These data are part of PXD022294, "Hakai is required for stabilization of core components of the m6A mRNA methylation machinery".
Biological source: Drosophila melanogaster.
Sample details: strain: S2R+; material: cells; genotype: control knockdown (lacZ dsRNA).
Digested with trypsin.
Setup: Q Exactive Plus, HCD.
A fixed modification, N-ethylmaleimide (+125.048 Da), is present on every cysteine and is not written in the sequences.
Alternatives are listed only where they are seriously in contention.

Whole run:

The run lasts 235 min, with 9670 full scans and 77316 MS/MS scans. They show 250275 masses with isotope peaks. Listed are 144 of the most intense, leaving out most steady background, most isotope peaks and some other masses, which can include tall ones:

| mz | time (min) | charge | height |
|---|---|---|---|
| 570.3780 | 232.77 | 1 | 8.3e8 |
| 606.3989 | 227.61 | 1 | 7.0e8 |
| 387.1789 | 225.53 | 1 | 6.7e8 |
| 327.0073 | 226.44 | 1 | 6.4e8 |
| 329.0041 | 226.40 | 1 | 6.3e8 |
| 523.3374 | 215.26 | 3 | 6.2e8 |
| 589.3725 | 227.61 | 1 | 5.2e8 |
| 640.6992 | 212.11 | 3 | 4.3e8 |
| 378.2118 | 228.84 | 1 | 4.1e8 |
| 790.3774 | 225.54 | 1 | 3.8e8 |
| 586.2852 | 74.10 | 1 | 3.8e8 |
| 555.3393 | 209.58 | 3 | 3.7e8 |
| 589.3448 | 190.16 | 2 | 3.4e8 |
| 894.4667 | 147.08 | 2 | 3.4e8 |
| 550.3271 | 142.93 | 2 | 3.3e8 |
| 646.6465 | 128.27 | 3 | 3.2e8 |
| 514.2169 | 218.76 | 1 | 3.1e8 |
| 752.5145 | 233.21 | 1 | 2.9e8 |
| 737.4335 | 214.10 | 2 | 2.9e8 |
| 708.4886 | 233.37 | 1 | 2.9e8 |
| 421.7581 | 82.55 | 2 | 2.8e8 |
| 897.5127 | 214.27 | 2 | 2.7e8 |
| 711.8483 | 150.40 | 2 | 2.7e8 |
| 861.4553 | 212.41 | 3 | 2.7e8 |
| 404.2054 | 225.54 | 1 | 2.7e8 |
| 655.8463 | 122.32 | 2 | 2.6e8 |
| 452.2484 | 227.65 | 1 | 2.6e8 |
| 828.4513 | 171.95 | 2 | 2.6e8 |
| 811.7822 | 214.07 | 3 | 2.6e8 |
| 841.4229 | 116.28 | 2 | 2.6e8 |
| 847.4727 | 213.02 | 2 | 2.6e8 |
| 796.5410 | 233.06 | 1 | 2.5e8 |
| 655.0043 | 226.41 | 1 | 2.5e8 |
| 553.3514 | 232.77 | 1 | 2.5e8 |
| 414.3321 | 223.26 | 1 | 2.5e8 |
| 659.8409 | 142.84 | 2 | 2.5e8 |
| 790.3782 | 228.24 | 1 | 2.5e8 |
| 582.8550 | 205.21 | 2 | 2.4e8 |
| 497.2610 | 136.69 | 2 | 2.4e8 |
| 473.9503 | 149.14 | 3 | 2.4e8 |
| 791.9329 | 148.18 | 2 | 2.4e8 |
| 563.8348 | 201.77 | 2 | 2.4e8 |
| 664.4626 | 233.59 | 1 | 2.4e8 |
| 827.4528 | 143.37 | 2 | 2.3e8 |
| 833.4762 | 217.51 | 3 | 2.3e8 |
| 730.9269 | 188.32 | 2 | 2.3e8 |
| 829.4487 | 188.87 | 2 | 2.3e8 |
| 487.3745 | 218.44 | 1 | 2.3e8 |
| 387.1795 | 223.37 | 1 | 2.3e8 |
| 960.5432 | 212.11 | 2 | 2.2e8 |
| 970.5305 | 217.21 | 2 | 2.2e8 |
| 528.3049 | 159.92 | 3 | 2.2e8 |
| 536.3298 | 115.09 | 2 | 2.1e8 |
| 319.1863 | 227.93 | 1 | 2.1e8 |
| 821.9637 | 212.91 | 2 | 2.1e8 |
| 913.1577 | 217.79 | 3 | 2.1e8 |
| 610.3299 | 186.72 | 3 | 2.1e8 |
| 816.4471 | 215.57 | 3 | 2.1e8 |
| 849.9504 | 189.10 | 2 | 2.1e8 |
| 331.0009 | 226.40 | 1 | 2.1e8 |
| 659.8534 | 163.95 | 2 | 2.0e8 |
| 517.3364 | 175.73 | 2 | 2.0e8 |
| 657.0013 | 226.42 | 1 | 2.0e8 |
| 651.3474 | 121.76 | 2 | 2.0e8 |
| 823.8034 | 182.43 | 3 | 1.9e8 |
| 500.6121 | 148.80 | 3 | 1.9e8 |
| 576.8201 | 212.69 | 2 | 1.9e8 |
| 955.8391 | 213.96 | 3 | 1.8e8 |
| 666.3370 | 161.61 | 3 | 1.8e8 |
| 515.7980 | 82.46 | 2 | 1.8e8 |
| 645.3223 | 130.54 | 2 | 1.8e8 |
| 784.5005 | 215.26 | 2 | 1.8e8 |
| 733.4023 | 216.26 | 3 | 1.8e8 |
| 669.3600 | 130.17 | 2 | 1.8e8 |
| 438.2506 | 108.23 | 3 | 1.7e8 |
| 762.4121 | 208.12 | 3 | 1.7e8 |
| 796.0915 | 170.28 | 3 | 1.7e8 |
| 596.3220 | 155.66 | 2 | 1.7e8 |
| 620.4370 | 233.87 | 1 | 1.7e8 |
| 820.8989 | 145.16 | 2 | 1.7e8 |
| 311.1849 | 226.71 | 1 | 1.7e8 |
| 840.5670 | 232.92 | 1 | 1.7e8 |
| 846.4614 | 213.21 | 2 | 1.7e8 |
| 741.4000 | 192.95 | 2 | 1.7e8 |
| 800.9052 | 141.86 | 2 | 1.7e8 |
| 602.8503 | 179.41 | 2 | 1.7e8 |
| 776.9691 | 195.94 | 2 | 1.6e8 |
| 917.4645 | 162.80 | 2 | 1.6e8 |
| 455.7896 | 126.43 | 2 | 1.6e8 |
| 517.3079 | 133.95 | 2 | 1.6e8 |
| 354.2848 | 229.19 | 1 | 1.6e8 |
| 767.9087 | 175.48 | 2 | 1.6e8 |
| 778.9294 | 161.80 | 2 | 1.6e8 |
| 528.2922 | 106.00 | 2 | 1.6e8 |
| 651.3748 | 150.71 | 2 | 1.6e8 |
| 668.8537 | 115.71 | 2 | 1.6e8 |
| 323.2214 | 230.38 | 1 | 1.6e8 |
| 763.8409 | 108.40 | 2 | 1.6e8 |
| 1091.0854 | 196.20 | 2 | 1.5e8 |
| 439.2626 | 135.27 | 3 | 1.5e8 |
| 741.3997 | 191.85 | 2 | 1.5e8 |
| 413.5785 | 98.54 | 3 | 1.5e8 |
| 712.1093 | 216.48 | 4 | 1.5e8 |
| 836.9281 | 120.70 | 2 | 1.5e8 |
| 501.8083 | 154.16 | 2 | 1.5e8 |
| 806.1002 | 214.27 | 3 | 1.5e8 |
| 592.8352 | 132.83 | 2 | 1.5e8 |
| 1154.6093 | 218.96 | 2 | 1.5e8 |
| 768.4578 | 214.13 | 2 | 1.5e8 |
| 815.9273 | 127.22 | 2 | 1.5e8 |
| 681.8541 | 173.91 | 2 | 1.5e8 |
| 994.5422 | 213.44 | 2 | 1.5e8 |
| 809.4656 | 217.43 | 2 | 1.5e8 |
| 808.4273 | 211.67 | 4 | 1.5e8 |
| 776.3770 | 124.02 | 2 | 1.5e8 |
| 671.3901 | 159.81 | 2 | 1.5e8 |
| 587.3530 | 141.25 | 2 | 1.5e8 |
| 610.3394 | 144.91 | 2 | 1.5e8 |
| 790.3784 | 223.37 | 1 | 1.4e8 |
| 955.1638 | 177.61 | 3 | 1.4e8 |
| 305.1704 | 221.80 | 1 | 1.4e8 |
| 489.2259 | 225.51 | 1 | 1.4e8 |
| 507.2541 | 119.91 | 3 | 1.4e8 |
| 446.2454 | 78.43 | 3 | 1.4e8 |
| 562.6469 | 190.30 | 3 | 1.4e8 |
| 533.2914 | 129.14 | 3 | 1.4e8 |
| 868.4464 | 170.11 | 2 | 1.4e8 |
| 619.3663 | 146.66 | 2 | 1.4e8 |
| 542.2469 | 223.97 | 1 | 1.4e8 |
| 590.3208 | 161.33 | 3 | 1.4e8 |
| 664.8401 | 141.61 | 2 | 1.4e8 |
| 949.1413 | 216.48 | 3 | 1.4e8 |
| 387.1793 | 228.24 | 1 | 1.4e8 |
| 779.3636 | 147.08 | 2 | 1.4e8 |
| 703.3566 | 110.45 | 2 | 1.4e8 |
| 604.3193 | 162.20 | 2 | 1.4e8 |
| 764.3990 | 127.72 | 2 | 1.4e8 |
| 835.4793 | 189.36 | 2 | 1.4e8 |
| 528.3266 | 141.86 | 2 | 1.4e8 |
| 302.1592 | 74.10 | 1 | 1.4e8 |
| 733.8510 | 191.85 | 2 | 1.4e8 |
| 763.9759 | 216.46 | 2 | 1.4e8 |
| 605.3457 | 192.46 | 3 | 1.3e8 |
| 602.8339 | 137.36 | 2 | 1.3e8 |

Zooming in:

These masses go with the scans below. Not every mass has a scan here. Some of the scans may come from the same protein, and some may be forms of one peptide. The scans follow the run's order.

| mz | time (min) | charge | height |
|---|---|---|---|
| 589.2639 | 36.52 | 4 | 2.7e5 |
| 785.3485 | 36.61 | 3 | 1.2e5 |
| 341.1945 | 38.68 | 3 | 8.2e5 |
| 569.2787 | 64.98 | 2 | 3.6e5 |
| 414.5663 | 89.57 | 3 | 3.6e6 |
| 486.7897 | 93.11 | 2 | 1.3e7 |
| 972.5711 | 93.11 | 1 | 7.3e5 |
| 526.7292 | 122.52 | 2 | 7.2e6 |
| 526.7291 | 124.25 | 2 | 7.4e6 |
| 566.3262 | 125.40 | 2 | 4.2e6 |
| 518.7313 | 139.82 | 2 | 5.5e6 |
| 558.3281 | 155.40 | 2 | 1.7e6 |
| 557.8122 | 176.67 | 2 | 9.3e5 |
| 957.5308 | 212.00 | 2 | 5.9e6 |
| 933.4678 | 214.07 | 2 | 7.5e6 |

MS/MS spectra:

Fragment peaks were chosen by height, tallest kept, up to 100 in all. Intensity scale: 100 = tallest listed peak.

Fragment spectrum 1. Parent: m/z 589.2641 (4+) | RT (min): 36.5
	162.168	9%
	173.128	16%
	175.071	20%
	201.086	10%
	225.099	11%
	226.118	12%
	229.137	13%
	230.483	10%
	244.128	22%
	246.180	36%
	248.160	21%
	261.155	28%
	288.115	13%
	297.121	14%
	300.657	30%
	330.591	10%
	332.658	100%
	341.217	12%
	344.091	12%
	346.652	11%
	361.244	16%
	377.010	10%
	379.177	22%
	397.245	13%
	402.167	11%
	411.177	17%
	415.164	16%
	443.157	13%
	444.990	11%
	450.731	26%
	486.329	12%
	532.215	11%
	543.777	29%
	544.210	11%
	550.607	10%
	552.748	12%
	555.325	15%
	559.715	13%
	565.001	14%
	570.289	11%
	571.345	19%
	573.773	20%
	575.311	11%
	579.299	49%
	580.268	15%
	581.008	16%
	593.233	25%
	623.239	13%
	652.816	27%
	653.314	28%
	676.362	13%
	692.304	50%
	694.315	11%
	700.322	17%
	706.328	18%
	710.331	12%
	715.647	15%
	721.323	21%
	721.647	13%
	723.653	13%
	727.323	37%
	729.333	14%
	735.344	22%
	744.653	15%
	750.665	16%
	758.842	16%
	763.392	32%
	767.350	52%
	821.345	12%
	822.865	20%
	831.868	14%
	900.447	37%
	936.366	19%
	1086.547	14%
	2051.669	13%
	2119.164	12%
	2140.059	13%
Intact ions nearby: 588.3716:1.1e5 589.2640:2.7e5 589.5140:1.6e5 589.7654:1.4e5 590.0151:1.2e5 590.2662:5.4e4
Best candidate: SSDRM(+15.99)VEDNM(+15.99)ASVHSTSQVNK
Match confidence: very high, 99%
Protein: Protein purity of essence (poe, Q9VLT5)
Fragment assignments: {"175.07": "b2", "225.10": "HS internal", "244.13": "y2-NH3", "261.16": "y2", "288.12": "b5-H2O++", "297.12": "b5++", "346.65": "b6++", "402.17": "b7-H2O++", "411.18": "b7++", "450.73": "y8++", "543.78": "y10++", "570.29": "y11-H2O++", "575.31": "y5", "579.30": "y11++", "593.23": "b5", "652.82": "y12++", "653.31": "y12++ M+1", "676.36": "y6", "692.30": "b6", "727.32": "y19+++", "758.84": "y14-NH3++", "763.39": "y7", "767.35": "y14++", "821.35": "b7", "822.87": "y15-H2O++", "831.87": "y15++", "900.45": "y8", "936.37": "b8", "1086.55": "y10"}

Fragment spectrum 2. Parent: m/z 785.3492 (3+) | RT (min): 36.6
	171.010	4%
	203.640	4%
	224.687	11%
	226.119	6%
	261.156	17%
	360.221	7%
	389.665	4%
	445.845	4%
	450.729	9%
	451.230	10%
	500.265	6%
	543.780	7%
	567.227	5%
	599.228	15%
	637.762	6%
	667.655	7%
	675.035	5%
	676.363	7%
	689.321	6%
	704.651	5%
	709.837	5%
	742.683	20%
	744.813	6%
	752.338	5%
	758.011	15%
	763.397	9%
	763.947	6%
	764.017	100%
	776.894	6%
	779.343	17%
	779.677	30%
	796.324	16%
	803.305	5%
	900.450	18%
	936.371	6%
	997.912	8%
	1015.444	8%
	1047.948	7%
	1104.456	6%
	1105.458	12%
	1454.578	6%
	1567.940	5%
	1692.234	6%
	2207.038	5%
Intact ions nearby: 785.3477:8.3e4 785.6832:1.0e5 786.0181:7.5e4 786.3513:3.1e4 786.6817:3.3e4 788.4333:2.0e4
The same neutral mass as scan 1, in a different charge state and at about the same time. Recurring here: scan 1's b8, y2, y6, y7, y8, y8++ and y10++.
Best candidate: SSDRM(+15.99)VEDNM(+15.99)ASVHSTSQVNK
Match confidence: very high, 99%
Protein: Protein purity of essence (poe, Q9VLT5)
Fragment assignments: {"261.16": "y2", "360.22": "y3", "450.73": "y8++", "500.27": "y9++", "543.78": "y10++", "599.23": "b10++", "676.36": "y6", "709.84": "y13++", "763.40": "y7", "764.02": "p-CH4SO+++", "779.34": "p-H2O+++", "779.68": "p-NH3+++", "796.32": "b14++", "900.45": "y8", "936.37": "b8", "997.91": "b18++", "1104.46": "b20++", "1454.58": "b13"}

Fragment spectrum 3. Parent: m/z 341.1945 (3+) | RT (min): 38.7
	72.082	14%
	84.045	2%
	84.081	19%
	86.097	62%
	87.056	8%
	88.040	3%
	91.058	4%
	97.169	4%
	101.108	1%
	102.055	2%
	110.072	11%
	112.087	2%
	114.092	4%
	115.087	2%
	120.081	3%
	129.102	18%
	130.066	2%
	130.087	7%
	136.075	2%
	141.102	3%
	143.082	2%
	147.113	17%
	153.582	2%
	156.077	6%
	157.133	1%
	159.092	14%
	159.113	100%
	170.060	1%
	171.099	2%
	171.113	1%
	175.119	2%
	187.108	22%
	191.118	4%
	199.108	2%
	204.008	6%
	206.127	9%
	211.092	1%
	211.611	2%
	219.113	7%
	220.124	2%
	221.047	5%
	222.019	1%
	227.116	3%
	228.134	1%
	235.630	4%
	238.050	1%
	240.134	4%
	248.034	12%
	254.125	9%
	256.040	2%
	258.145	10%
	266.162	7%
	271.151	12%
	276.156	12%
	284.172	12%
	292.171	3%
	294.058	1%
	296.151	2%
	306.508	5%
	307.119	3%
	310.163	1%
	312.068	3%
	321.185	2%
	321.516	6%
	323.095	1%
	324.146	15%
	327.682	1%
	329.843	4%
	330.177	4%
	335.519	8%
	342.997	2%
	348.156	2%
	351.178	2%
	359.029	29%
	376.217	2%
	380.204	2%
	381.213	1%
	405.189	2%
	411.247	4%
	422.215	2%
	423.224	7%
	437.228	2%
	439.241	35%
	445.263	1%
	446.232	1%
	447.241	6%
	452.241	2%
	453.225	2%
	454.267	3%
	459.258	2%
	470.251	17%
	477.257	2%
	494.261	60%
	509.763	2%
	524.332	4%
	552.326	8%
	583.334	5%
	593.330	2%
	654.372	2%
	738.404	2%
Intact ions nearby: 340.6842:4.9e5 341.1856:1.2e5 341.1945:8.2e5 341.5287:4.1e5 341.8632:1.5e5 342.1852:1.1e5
Best candidate: NRPALWHK
Match confidence: very high, 99%
Protein: Protein purity of essence (poe, Q9VLT5)
Fragment assignments: {"84.08": "imm. K-NH3", "86.10": "imm. L/I", "87.06": "a1", "101.11": "imm. K", "110.07": "imm. H", "112.09": "imm. R-NH3", "129.10": "y1-H2O", "130.09": "y1-NH3", "147.11": "y1", "159.09": "imm. W", "211.61": "b4-NH3++", "220.12": "b4++", "227.12": "y3-NH3++", "235.63": "y3++", "254.13": "b2-NH3", "266.16": "y2-H2O", "271.15": "b2", "284.17": "y2", "292.17": "y4++", "335.52": "p-NH3+++", "351.18": "b3-NH3", "376.22": "y6++", "411.25": "a4", "422.22": "b4-NH3", "437.23": "LWH internal", "439.24": "b4", "452.24": "y3-H2O", "453.23": "y3-NH3", "454.27": "y7++", "470.25": "y3", "524.33": "a5", "552.33": "b5", "583.33": "y4", "654.37": "y5", "738.40": "b6"}

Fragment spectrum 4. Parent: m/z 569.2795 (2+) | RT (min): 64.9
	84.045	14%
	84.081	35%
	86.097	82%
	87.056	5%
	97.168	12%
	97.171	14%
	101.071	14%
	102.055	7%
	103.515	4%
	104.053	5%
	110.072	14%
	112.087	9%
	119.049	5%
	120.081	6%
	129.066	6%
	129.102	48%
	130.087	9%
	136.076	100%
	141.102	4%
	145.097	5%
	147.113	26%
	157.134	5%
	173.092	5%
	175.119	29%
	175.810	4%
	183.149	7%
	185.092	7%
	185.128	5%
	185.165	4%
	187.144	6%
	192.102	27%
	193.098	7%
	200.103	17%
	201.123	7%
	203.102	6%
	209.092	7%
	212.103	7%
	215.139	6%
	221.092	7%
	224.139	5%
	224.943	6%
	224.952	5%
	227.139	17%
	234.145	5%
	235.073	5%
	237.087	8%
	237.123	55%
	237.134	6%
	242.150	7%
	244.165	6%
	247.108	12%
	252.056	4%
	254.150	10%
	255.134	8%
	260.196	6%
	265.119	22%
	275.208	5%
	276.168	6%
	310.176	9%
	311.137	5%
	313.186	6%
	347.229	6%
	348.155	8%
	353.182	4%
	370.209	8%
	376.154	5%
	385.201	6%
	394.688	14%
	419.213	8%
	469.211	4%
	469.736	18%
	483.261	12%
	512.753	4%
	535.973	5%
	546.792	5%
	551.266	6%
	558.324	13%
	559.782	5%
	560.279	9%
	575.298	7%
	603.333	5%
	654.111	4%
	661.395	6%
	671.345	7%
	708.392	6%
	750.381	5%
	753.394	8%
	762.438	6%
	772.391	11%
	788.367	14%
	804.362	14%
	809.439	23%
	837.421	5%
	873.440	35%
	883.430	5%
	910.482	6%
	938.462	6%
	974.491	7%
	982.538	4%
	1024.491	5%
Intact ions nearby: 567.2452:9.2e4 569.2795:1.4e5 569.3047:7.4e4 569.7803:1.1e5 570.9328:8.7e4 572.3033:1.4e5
Best candidate: YTTTTM(+15.99)IYK
Match confidence: very high, 99%
Protein: Protein purity of essence (poe, Q9VLT5)
Fragment assignments: {"84.08": "imm. K-NH3", "86.10": "imm. L/I", "104.05": "imm. M", "129.10": "y1-H2O", "130.09": "y1-NH3", "136.08": "imm. Y", "147.11": "y1", "237.12": "a2", "247.11": "b2-H2O", "265.12": "b2", "310.18": "y2", "348.16": "b3-H2O", "560.28": "p-H2O++", "671.35": "y5", "708.39": "y6-CH4SO", "772.39": "y6", "809.44": "y7-CH4SO", "873.44": "y7", "974.49": "y8"}

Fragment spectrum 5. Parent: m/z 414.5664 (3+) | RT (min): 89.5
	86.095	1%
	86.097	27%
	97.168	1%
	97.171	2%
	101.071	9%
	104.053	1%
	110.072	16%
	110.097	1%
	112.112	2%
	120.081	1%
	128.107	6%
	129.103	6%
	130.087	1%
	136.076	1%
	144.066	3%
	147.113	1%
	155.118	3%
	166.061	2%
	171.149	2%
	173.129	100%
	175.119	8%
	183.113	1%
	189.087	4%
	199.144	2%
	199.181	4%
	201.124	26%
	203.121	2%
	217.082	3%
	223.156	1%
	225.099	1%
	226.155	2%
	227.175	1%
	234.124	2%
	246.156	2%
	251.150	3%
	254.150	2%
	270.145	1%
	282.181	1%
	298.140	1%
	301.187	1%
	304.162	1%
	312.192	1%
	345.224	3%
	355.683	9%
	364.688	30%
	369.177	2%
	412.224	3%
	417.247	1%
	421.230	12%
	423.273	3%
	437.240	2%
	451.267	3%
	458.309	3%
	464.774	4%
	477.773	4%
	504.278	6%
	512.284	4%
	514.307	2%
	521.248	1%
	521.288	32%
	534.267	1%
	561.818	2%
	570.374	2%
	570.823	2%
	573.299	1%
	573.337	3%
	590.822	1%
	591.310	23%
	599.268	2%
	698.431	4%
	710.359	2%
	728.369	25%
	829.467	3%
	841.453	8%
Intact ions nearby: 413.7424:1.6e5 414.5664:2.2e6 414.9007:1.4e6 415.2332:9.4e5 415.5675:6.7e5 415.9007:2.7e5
Best candidate: TVSLIHSSLER
Match confidence: very high, 99%
Protein: Protein purity of essence (poe, Q9VLT5)
Fragment assignments: {"86.10": "imm. L/I", "110.07": "imm. H", "173.13": "a2", "175.12": "y1", "183.11": "b2-H2O", "199.18": "LI-CO internal", "201.12": "b2", "223.16": "IH-CO internal", "225.10": "HS internal", "227.18": "LI internal", "251.15": "IH internal", "270.15": "b3-H2O", "304.16": "y2", "355.68": "y6-H2O++", "364.69": "y6++", "412.22": "y7-H2O++", "417.25": "y3", "421.23": "y7++", "451.27": "SLIH internal", "477.77": "y8++", "504.28": "y4", "512.28": "y9-H2O++", "521.29": "y9++", "561.82": "y10-H2O++", "570.82": "y10++", "573.30": "y5-H2O", "591.31": "y5", "710.36": "y6-H2O", "728.37": "y6", "841.45": "y7"}
Further peaks fit a co-eluting peptide: DTVVMQLRPGK (3+), giving y1 147.11, b2 217.08, y3 301.19, y5 570.37, y6 698.43, y7 829.47

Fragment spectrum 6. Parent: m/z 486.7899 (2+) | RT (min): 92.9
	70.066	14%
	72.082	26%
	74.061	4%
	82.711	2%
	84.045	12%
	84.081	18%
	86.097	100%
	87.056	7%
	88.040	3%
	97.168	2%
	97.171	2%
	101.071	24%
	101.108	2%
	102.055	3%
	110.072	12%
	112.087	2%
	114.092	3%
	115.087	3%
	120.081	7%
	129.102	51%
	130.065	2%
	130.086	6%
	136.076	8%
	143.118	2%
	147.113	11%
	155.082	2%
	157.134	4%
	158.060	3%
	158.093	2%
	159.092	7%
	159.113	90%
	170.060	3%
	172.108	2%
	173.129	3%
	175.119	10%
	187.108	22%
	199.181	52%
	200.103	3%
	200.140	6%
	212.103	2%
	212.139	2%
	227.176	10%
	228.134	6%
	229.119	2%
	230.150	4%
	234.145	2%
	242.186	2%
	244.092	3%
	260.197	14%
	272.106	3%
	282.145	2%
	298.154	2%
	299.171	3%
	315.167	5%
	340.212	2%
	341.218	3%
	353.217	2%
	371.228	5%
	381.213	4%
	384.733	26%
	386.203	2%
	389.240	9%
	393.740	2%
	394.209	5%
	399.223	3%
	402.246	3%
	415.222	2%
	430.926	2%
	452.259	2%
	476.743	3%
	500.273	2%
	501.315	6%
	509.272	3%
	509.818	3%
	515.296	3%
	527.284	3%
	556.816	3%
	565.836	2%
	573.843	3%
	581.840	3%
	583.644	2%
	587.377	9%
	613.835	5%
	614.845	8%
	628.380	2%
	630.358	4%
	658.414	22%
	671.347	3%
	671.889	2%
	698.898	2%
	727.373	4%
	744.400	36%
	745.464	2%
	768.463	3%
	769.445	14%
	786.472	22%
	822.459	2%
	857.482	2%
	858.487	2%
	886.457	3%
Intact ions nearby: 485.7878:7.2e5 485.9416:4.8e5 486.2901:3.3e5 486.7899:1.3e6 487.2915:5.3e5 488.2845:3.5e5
Best candidate: SVQAVVELK
Match confidence: very high, 99%
Protein: Protein purity of essence (poe, Q9VLT5)
Fragment assignments: {"72.08": "imm. V", "84.05": "imm. E-H2O", "84.08": "imm. K-NH3", "86.10": "imm. L/I", "101.07": "imm. Q", "101.11": "imm. K", "102.06": "imm. E", "129.10": "y1-H2O", "130.09": "y1-NH3", "147.11": "y1", "159.11": "a2", "172.11": "QA-CO internal", "187.11": "b2", "200.10": "QA internal", "200.14": "VQ-CO internal", "228.13": "VQ internal", "229.12": "VE internal", "242.19": "y2-H2O", "260.20": "y2", "299.17": "VQA internal", "315.17": "b3", "371.23": "y3-H2O", "384.73": "y7-H2O++", "386.20": "b4", "389.24": "y3", "393.74": "y7++", "399.22": "AVVE internal", "587.38": "y5", "658.41": "y6", "768.46": "y7-H2O", "769.45": "y7-NH3", "786.47": "y7"}

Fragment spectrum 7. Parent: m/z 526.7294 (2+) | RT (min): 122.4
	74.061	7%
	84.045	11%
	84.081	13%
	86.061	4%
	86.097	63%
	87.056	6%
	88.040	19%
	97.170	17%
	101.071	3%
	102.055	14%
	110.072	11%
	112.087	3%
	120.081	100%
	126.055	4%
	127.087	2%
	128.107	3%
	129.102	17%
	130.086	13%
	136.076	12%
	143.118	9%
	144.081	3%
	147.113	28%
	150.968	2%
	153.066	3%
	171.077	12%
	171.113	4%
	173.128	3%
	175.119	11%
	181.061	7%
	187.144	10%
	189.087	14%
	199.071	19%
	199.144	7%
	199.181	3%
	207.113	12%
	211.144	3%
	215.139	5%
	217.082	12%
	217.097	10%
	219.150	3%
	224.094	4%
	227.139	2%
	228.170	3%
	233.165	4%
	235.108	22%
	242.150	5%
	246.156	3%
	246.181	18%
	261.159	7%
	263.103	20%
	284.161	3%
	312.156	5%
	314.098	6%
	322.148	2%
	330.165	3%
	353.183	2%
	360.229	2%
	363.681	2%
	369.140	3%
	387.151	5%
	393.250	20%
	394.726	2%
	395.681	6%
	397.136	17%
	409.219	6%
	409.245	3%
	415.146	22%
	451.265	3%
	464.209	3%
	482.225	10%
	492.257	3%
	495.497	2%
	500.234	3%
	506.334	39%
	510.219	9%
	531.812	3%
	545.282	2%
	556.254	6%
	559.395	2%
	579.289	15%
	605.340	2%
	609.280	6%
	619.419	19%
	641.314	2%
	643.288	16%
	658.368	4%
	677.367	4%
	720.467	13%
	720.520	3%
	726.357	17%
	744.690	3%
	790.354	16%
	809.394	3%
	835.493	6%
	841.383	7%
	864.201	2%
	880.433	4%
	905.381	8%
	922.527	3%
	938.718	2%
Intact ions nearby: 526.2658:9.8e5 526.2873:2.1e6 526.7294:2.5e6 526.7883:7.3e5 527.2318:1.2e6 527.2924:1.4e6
Best candidate: FDFSM(+15.99)YAR
Match confidence: very high, 99%
Protein: Protein purity of essence (poe, Q9VLT5)
Fragment assignments: {"88.04": "imm. D", "112.09": "imm. R-NH3", "120.08": "imm. F", "136.08": "imm. Y", "175.12": "y1", "235.11": "a2", "246.16": "y2", "263.10": "b2", "322.15": "y5++", "363.68": "y6-CH4SO++", "395.68": "y6++", "409.22": "y3", "492.26": "y4-CH4SO", "556.25": "y4", "579.29": "y5-CH4SO", "643.29": "y5", "726.36": "y6-CH4SO", "790.35": "y6", "841.38": "y7-CH4SO", "905.38": "y7"}
Further peaks fit a co-eluting peptide: ESDTILFVK (2+), giving y1 147.11, b2 217.08, y2 246.18, y3 393.25, y4 506.33, y5 619.42, y6 720.47, y7 835.49, y8 922.53

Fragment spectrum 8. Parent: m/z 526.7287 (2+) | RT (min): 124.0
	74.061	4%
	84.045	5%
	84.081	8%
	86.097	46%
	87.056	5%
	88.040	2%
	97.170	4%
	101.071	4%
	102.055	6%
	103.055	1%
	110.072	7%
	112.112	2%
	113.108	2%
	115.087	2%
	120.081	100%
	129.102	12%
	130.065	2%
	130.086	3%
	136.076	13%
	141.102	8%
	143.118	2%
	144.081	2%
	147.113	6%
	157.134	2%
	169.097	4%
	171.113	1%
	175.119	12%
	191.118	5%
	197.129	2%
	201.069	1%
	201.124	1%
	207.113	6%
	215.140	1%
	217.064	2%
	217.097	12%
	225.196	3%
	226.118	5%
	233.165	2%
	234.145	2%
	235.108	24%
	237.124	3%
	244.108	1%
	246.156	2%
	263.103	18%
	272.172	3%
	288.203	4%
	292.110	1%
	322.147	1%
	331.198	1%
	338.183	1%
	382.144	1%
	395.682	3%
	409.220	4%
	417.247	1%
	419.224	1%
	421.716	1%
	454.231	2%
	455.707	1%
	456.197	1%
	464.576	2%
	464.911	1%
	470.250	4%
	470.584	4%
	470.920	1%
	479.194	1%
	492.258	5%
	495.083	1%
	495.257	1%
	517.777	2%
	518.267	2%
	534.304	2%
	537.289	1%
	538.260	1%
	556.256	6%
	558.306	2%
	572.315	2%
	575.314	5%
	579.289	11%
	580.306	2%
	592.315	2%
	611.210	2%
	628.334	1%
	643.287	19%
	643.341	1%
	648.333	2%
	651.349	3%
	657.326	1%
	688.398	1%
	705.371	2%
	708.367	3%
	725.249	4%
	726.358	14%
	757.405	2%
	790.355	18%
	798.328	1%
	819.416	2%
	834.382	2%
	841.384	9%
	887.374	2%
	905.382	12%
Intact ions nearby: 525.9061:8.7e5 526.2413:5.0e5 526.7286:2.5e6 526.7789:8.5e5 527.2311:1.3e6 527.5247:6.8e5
The same precursor as scan 7, but 2 min later. Shared peaks include that scan's y2, y3, y4, y5, y5++, y6, y6++ and y7.
Best candidate: FDFSM(+15.99)YAR
Match confidence: very high, 99%
Protein: Protein purity of essence (poe, Q9VLT5)
Fragment assignments: {"88.04": "imm. D", "120.08": "imm. F", "136.08": "imm. Y", "175.12": "y1", "235.11": "a2", "246.16": "y2", "263.10": "b2", "322.15": "y5++", "382.14": "FSM(+15.99) internal", "395.68": "y6++", "409.22": "y3", "479.19": "b4-H2O", "492.26": "y4-CH4SO", "556.26": "y4", "579.29": "y5-CH4SO", "643.29": "y5", "726.36": "y6-CH4SO", "790.36": "y6", "841.38": "y7-CH4SO", "887.37": "y7-H2O", "905.38": "y7"}

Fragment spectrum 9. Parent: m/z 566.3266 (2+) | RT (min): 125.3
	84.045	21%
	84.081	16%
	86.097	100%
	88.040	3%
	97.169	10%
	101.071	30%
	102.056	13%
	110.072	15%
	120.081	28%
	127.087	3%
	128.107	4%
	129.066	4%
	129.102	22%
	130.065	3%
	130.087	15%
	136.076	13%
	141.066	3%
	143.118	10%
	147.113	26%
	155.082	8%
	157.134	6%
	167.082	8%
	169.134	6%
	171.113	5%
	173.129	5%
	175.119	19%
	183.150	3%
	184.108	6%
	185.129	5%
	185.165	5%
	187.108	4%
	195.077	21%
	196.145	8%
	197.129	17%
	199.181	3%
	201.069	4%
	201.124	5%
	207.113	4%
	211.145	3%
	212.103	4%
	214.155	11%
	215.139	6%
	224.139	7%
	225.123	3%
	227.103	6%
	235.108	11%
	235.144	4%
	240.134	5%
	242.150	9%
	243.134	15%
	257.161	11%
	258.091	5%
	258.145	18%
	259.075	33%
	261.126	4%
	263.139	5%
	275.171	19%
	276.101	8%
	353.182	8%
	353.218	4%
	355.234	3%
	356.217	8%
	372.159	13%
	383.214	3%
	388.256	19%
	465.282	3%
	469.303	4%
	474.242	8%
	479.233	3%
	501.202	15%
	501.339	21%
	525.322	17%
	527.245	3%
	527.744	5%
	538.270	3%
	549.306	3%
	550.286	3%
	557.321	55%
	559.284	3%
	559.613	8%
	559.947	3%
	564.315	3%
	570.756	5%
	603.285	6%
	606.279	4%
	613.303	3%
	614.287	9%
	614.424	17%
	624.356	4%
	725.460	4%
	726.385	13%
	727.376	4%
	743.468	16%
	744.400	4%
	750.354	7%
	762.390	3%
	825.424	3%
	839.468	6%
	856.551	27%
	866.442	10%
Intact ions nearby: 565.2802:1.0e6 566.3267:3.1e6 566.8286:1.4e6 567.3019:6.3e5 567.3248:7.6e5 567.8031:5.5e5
Best candidate: QM(+15.99)LELLIQK
Match confidence: very high, 99%
Protein: Protein purity of essence (poe, Q9VLT5)
Fragment assignments: {"84.05": "imm. E-H2O", "84.08": "imm. K-NH3", "86.10": "imm. L/I", "101.07": "a1", "102.06": "imm. E", "129.10": "y1-H2O", "130.09": "y1-NH3", "147.11": "y1", "212.10": "b2-CH4SO", "214.16": "IQ-CO internal", "215.14": "LE-CO internal", "225.12": "LE-H2O internal", "242.15": "IQ internal", "243.13": "LE internal", "257.16": "y2-H2O", "258.09": "b2-H2O", "258.15": "y2-NH3", "259.08": "b2-NH3", "261.13": "M(+15.99)L internal", "275.17": "y2", "276.10": "b2", "355.23": "LIQ internal", "356.22": "LEL internal", "372.16": "b3-NH3", "388.26": "y3", "469.30": "LELL internal", "501.20": "b4-NH3", "501.34": "y4", "557.32": "p-H2O++", "613.30": "b5-H2O", "614.29": "b5-NH3", "614.42": "y5", "725.46": "y6-H2O", "726.39": "b6-H2O", "727.38": "b6-NH3", "743.47": "y6", "744.40": "b6", "839.47": "b7-H2O", "856.55": "y7"}

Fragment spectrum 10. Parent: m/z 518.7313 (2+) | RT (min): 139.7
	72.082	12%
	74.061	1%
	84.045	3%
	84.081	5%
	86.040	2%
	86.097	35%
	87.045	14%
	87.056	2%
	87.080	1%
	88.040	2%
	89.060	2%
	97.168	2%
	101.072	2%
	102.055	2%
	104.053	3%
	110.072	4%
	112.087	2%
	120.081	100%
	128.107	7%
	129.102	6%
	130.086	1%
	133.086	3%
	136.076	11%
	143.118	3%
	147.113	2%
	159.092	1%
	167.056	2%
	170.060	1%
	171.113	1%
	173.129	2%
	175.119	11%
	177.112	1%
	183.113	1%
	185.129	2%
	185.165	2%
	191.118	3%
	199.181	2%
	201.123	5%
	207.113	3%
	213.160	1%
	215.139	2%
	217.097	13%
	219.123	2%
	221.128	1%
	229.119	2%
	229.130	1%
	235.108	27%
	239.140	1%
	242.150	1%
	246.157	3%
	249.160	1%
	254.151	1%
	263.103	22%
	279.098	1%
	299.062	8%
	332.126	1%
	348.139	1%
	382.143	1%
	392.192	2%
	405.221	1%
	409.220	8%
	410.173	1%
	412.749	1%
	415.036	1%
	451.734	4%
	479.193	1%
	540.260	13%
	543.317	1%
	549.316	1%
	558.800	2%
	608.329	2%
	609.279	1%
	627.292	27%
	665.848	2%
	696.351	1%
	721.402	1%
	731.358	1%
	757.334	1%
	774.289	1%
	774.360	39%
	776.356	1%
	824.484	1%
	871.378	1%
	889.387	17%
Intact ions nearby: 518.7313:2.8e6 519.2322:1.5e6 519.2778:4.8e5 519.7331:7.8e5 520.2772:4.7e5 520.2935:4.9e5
Relative to scan 8, this peptide measures about 15.99 Da lighter. Shared peaks include that scan's b2, y1, y2 and y3. Shifted by that mass: scan 8's y4 to 540.26, y5 to 627.29, y6 to 774.36, y7 to 889.39.
Best candidate: FDFSMYAR
Match confidence: very high, 99%
Protein: Protein purity of essence (poe, Q9VLT5)
Fragment assignments: {"88.04": "imm. D", "104.05": "imm. M", "112.09": "imm. R-NH3", "120.08": "imm. F", "136.08": "imm. Y", "175.12": "y1", "229.13": "y2-NH3", "235.11": "a2", "246.16": "y2", "263.10": "b2", "382.14": "SMY internal", "392.19": "y3-NH3", "409.22": "y3", "410.17": "b3", "479.19": "b4-H2O", "540.26": "y4", "609.28": "y5-H2O", "627.29": "y5", "757.33": "y6-NH3", "774.36": "y6", "871.38": "y7-H2O", "889.39": "y7"}

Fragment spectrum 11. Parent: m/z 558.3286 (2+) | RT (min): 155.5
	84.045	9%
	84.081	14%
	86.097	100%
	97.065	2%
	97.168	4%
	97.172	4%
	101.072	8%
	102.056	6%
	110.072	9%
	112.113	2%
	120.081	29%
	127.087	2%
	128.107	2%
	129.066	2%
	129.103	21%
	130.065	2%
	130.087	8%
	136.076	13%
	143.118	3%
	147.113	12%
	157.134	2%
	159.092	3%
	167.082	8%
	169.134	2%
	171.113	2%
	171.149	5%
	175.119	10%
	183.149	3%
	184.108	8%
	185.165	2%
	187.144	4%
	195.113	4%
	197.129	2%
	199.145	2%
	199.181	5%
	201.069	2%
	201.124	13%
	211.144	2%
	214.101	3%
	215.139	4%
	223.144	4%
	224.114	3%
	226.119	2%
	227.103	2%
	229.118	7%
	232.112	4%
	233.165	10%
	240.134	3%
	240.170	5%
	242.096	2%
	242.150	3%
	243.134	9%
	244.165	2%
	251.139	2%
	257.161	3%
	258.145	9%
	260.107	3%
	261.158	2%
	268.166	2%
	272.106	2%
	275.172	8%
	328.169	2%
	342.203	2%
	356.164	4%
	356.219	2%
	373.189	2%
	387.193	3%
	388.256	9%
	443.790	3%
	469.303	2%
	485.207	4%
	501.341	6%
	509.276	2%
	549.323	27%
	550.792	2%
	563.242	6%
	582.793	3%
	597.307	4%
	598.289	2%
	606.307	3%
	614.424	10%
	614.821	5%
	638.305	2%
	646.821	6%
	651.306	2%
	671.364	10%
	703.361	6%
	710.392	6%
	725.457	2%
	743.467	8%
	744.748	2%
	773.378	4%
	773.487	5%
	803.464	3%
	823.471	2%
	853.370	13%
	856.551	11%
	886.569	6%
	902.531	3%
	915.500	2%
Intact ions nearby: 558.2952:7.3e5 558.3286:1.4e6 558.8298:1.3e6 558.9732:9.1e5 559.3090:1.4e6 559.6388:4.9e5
Compared with scan 9, the neutral mass is about 16.00 Da lighter. Shared peaks include that scan's y1, y2, y3, y4, y5, y6 and y7. Shifted by that mass: scan 9's b2 to 260.11.
Best candidate: QMLELLIQK
Match confidence: very high, 99%
Protein: Protein purity of essence (poe, Q9VLT5)
Fragment assignments: {"84.05": "imm. E-H2O", "84.08": "imm. K-NH3", "86.10": "imm. L/I", "101.07": "a1", "102.06": "imm. E", "129.10": "y1-H2O", "130.09": "y1-NH3", "147.11": "y1", "215.14": "LE-CO internal", "232.11": "a2", "242.10": "b2-H2O", "242.15": "IQ internal", "243.13": "LE internal", "257.16": "y2-H2O", "258.15": "y2-NH3", "260.11": "b2", "275.17": "y2", "356.16": "b3-NH3", "356.22": "LEL internal", "373.19": "b3", "388.26": "y3", "469.30": "LELL internal", "485.21": "b4-NH3", "501.34": "y4", "549.32": "p-H2O++", "597.31": "b5-H2O", "598.29": "b5-NH3", "614.42": "y5", "710.39": "b6-H2O", "725.46": "y6-H2O", "743.47": "y6", "823.47": "b7-H2O", "856.55": "y7"}

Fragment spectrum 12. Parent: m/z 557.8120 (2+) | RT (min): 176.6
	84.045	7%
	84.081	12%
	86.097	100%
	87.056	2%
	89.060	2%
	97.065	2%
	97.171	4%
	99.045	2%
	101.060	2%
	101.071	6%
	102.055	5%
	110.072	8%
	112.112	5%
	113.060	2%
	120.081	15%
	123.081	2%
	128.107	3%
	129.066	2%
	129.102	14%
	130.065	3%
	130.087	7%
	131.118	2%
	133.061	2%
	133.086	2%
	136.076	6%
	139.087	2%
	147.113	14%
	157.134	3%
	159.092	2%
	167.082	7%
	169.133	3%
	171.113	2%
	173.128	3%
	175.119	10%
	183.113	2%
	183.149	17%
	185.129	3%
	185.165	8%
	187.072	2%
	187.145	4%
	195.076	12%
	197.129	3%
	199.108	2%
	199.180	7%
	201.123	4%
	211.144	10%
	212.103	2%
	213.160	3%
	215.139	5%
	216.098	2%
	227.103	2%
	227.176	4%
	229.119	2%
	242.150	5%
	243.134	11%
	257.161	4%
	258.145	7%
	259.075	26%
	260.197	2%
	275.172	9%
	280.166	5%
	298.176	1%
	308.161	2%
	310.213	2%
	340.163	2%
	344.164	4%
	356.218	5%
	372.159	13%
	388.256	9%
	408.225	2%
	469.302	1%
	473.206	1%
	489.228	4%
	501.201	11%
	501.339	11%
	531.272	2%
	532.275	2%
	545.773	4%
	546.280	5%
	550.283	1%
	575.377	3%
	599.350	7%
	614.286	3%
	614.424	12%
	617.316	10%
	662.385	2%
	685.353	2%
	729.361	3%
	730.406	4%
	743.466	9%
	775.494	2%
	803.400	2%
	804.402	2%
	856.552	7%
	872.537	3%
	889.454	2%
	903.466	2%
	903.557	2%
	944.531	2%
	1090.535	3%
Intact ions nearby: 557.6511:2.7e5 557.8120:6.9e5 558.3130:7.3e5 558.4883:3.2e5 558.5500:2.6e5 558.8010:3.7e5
Relative to scan 9, this peptide measures about 17.03 Da lighter. Shared peaks include that scan's y1, y2, y3, y4, y5, y6 and y7. Shifted by that mass: scan 9's b2 to 259.08.
Best candidate: (-17.03)-QM(+15.99)LELLIQK
Match confidence: very high, 99%
Protein: Protein purity of essence (poe, Q9VLT5)
Fragment assignments: {"84.05": "a1", "84.08": "imm. K-NH3", "86.10": "imm. L/I", "101.07": "imm. Q", "102.06": "imm. E", "129.10": "y1-H2O", "130.09": "y1-NH3", "147.11": "y1", "195.08": "b2-CH4SO", "199.18": "LL-CO internal", "215.14": "LE-CO internal", "227.18": "LL internal", "242.15": "IQ internal", "243.13": "LE internal", "257.16": "y2-H2O", "258.15": "y2-NH3", "259.08": "b2", "275.17": "y2", "308.16": "b3-CH4SO", "344.16": "a3", "356.22": "LEL internal", "372.16": "b3", "388.26": "y3", "469.30": "LELL internal", "473.21": "a4", "501.20": "b4", "501.34": "y4", "550.28": "b5-CH4SO", "614.29": "b5", "614.42": "y5", "743.47": "y6", "856.55": "y7"}

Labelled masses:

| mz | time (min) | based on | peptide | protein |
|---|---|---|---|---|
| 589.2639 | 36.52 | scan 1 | SSDRM(+15.99)VEDNM(+15.99)ASVHSTSQVNK | poe |
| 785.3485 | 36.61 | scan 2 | SSDRM(+15.99)VEDNM(+15.99)ASVHSTSQVNK | poe |
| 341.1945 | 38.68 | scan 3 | NRPALWHK | poe |
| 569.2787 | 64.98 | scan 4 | YTTTTM(+15.99)IYK | poe |
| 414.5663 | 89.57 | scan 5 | TVSLIHSSLER | poe |
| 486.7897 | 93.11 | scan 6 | SVQAVVELK | poe |
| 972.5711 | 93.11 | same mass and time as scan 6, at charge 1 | SVQAVVELK | poe |
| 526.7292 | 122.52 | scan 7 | FDFSM(+15.99)YAR | poe |
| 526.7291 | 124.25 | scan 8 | FDFSM(+15.99)YAR | poe |
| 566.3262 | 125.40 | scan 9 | QM(+15.99)LELLIQK | poe |
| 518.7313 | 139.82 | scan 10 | FDFSMYAR | poe |
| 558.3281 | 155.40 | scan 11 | QMLELLIQK | poe |
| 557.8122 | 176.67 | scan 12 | (-17.03)-QM(+15.99)LELLIQK | poe |
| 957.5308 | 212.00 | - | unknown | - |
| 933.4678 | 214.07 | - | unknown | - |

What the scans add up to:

- Scans 1, 2, 3, 4, 5, 6, 7, 8, 9, 10, 11 and 12: 7 peptides of Protein purity of essence (poe, Q9VLT5). These scans cover residues 3689-3697, 3731-3747, 3844-3851, 3868-3878, 3891-3899 and 3905-3925 of its 5322 residues.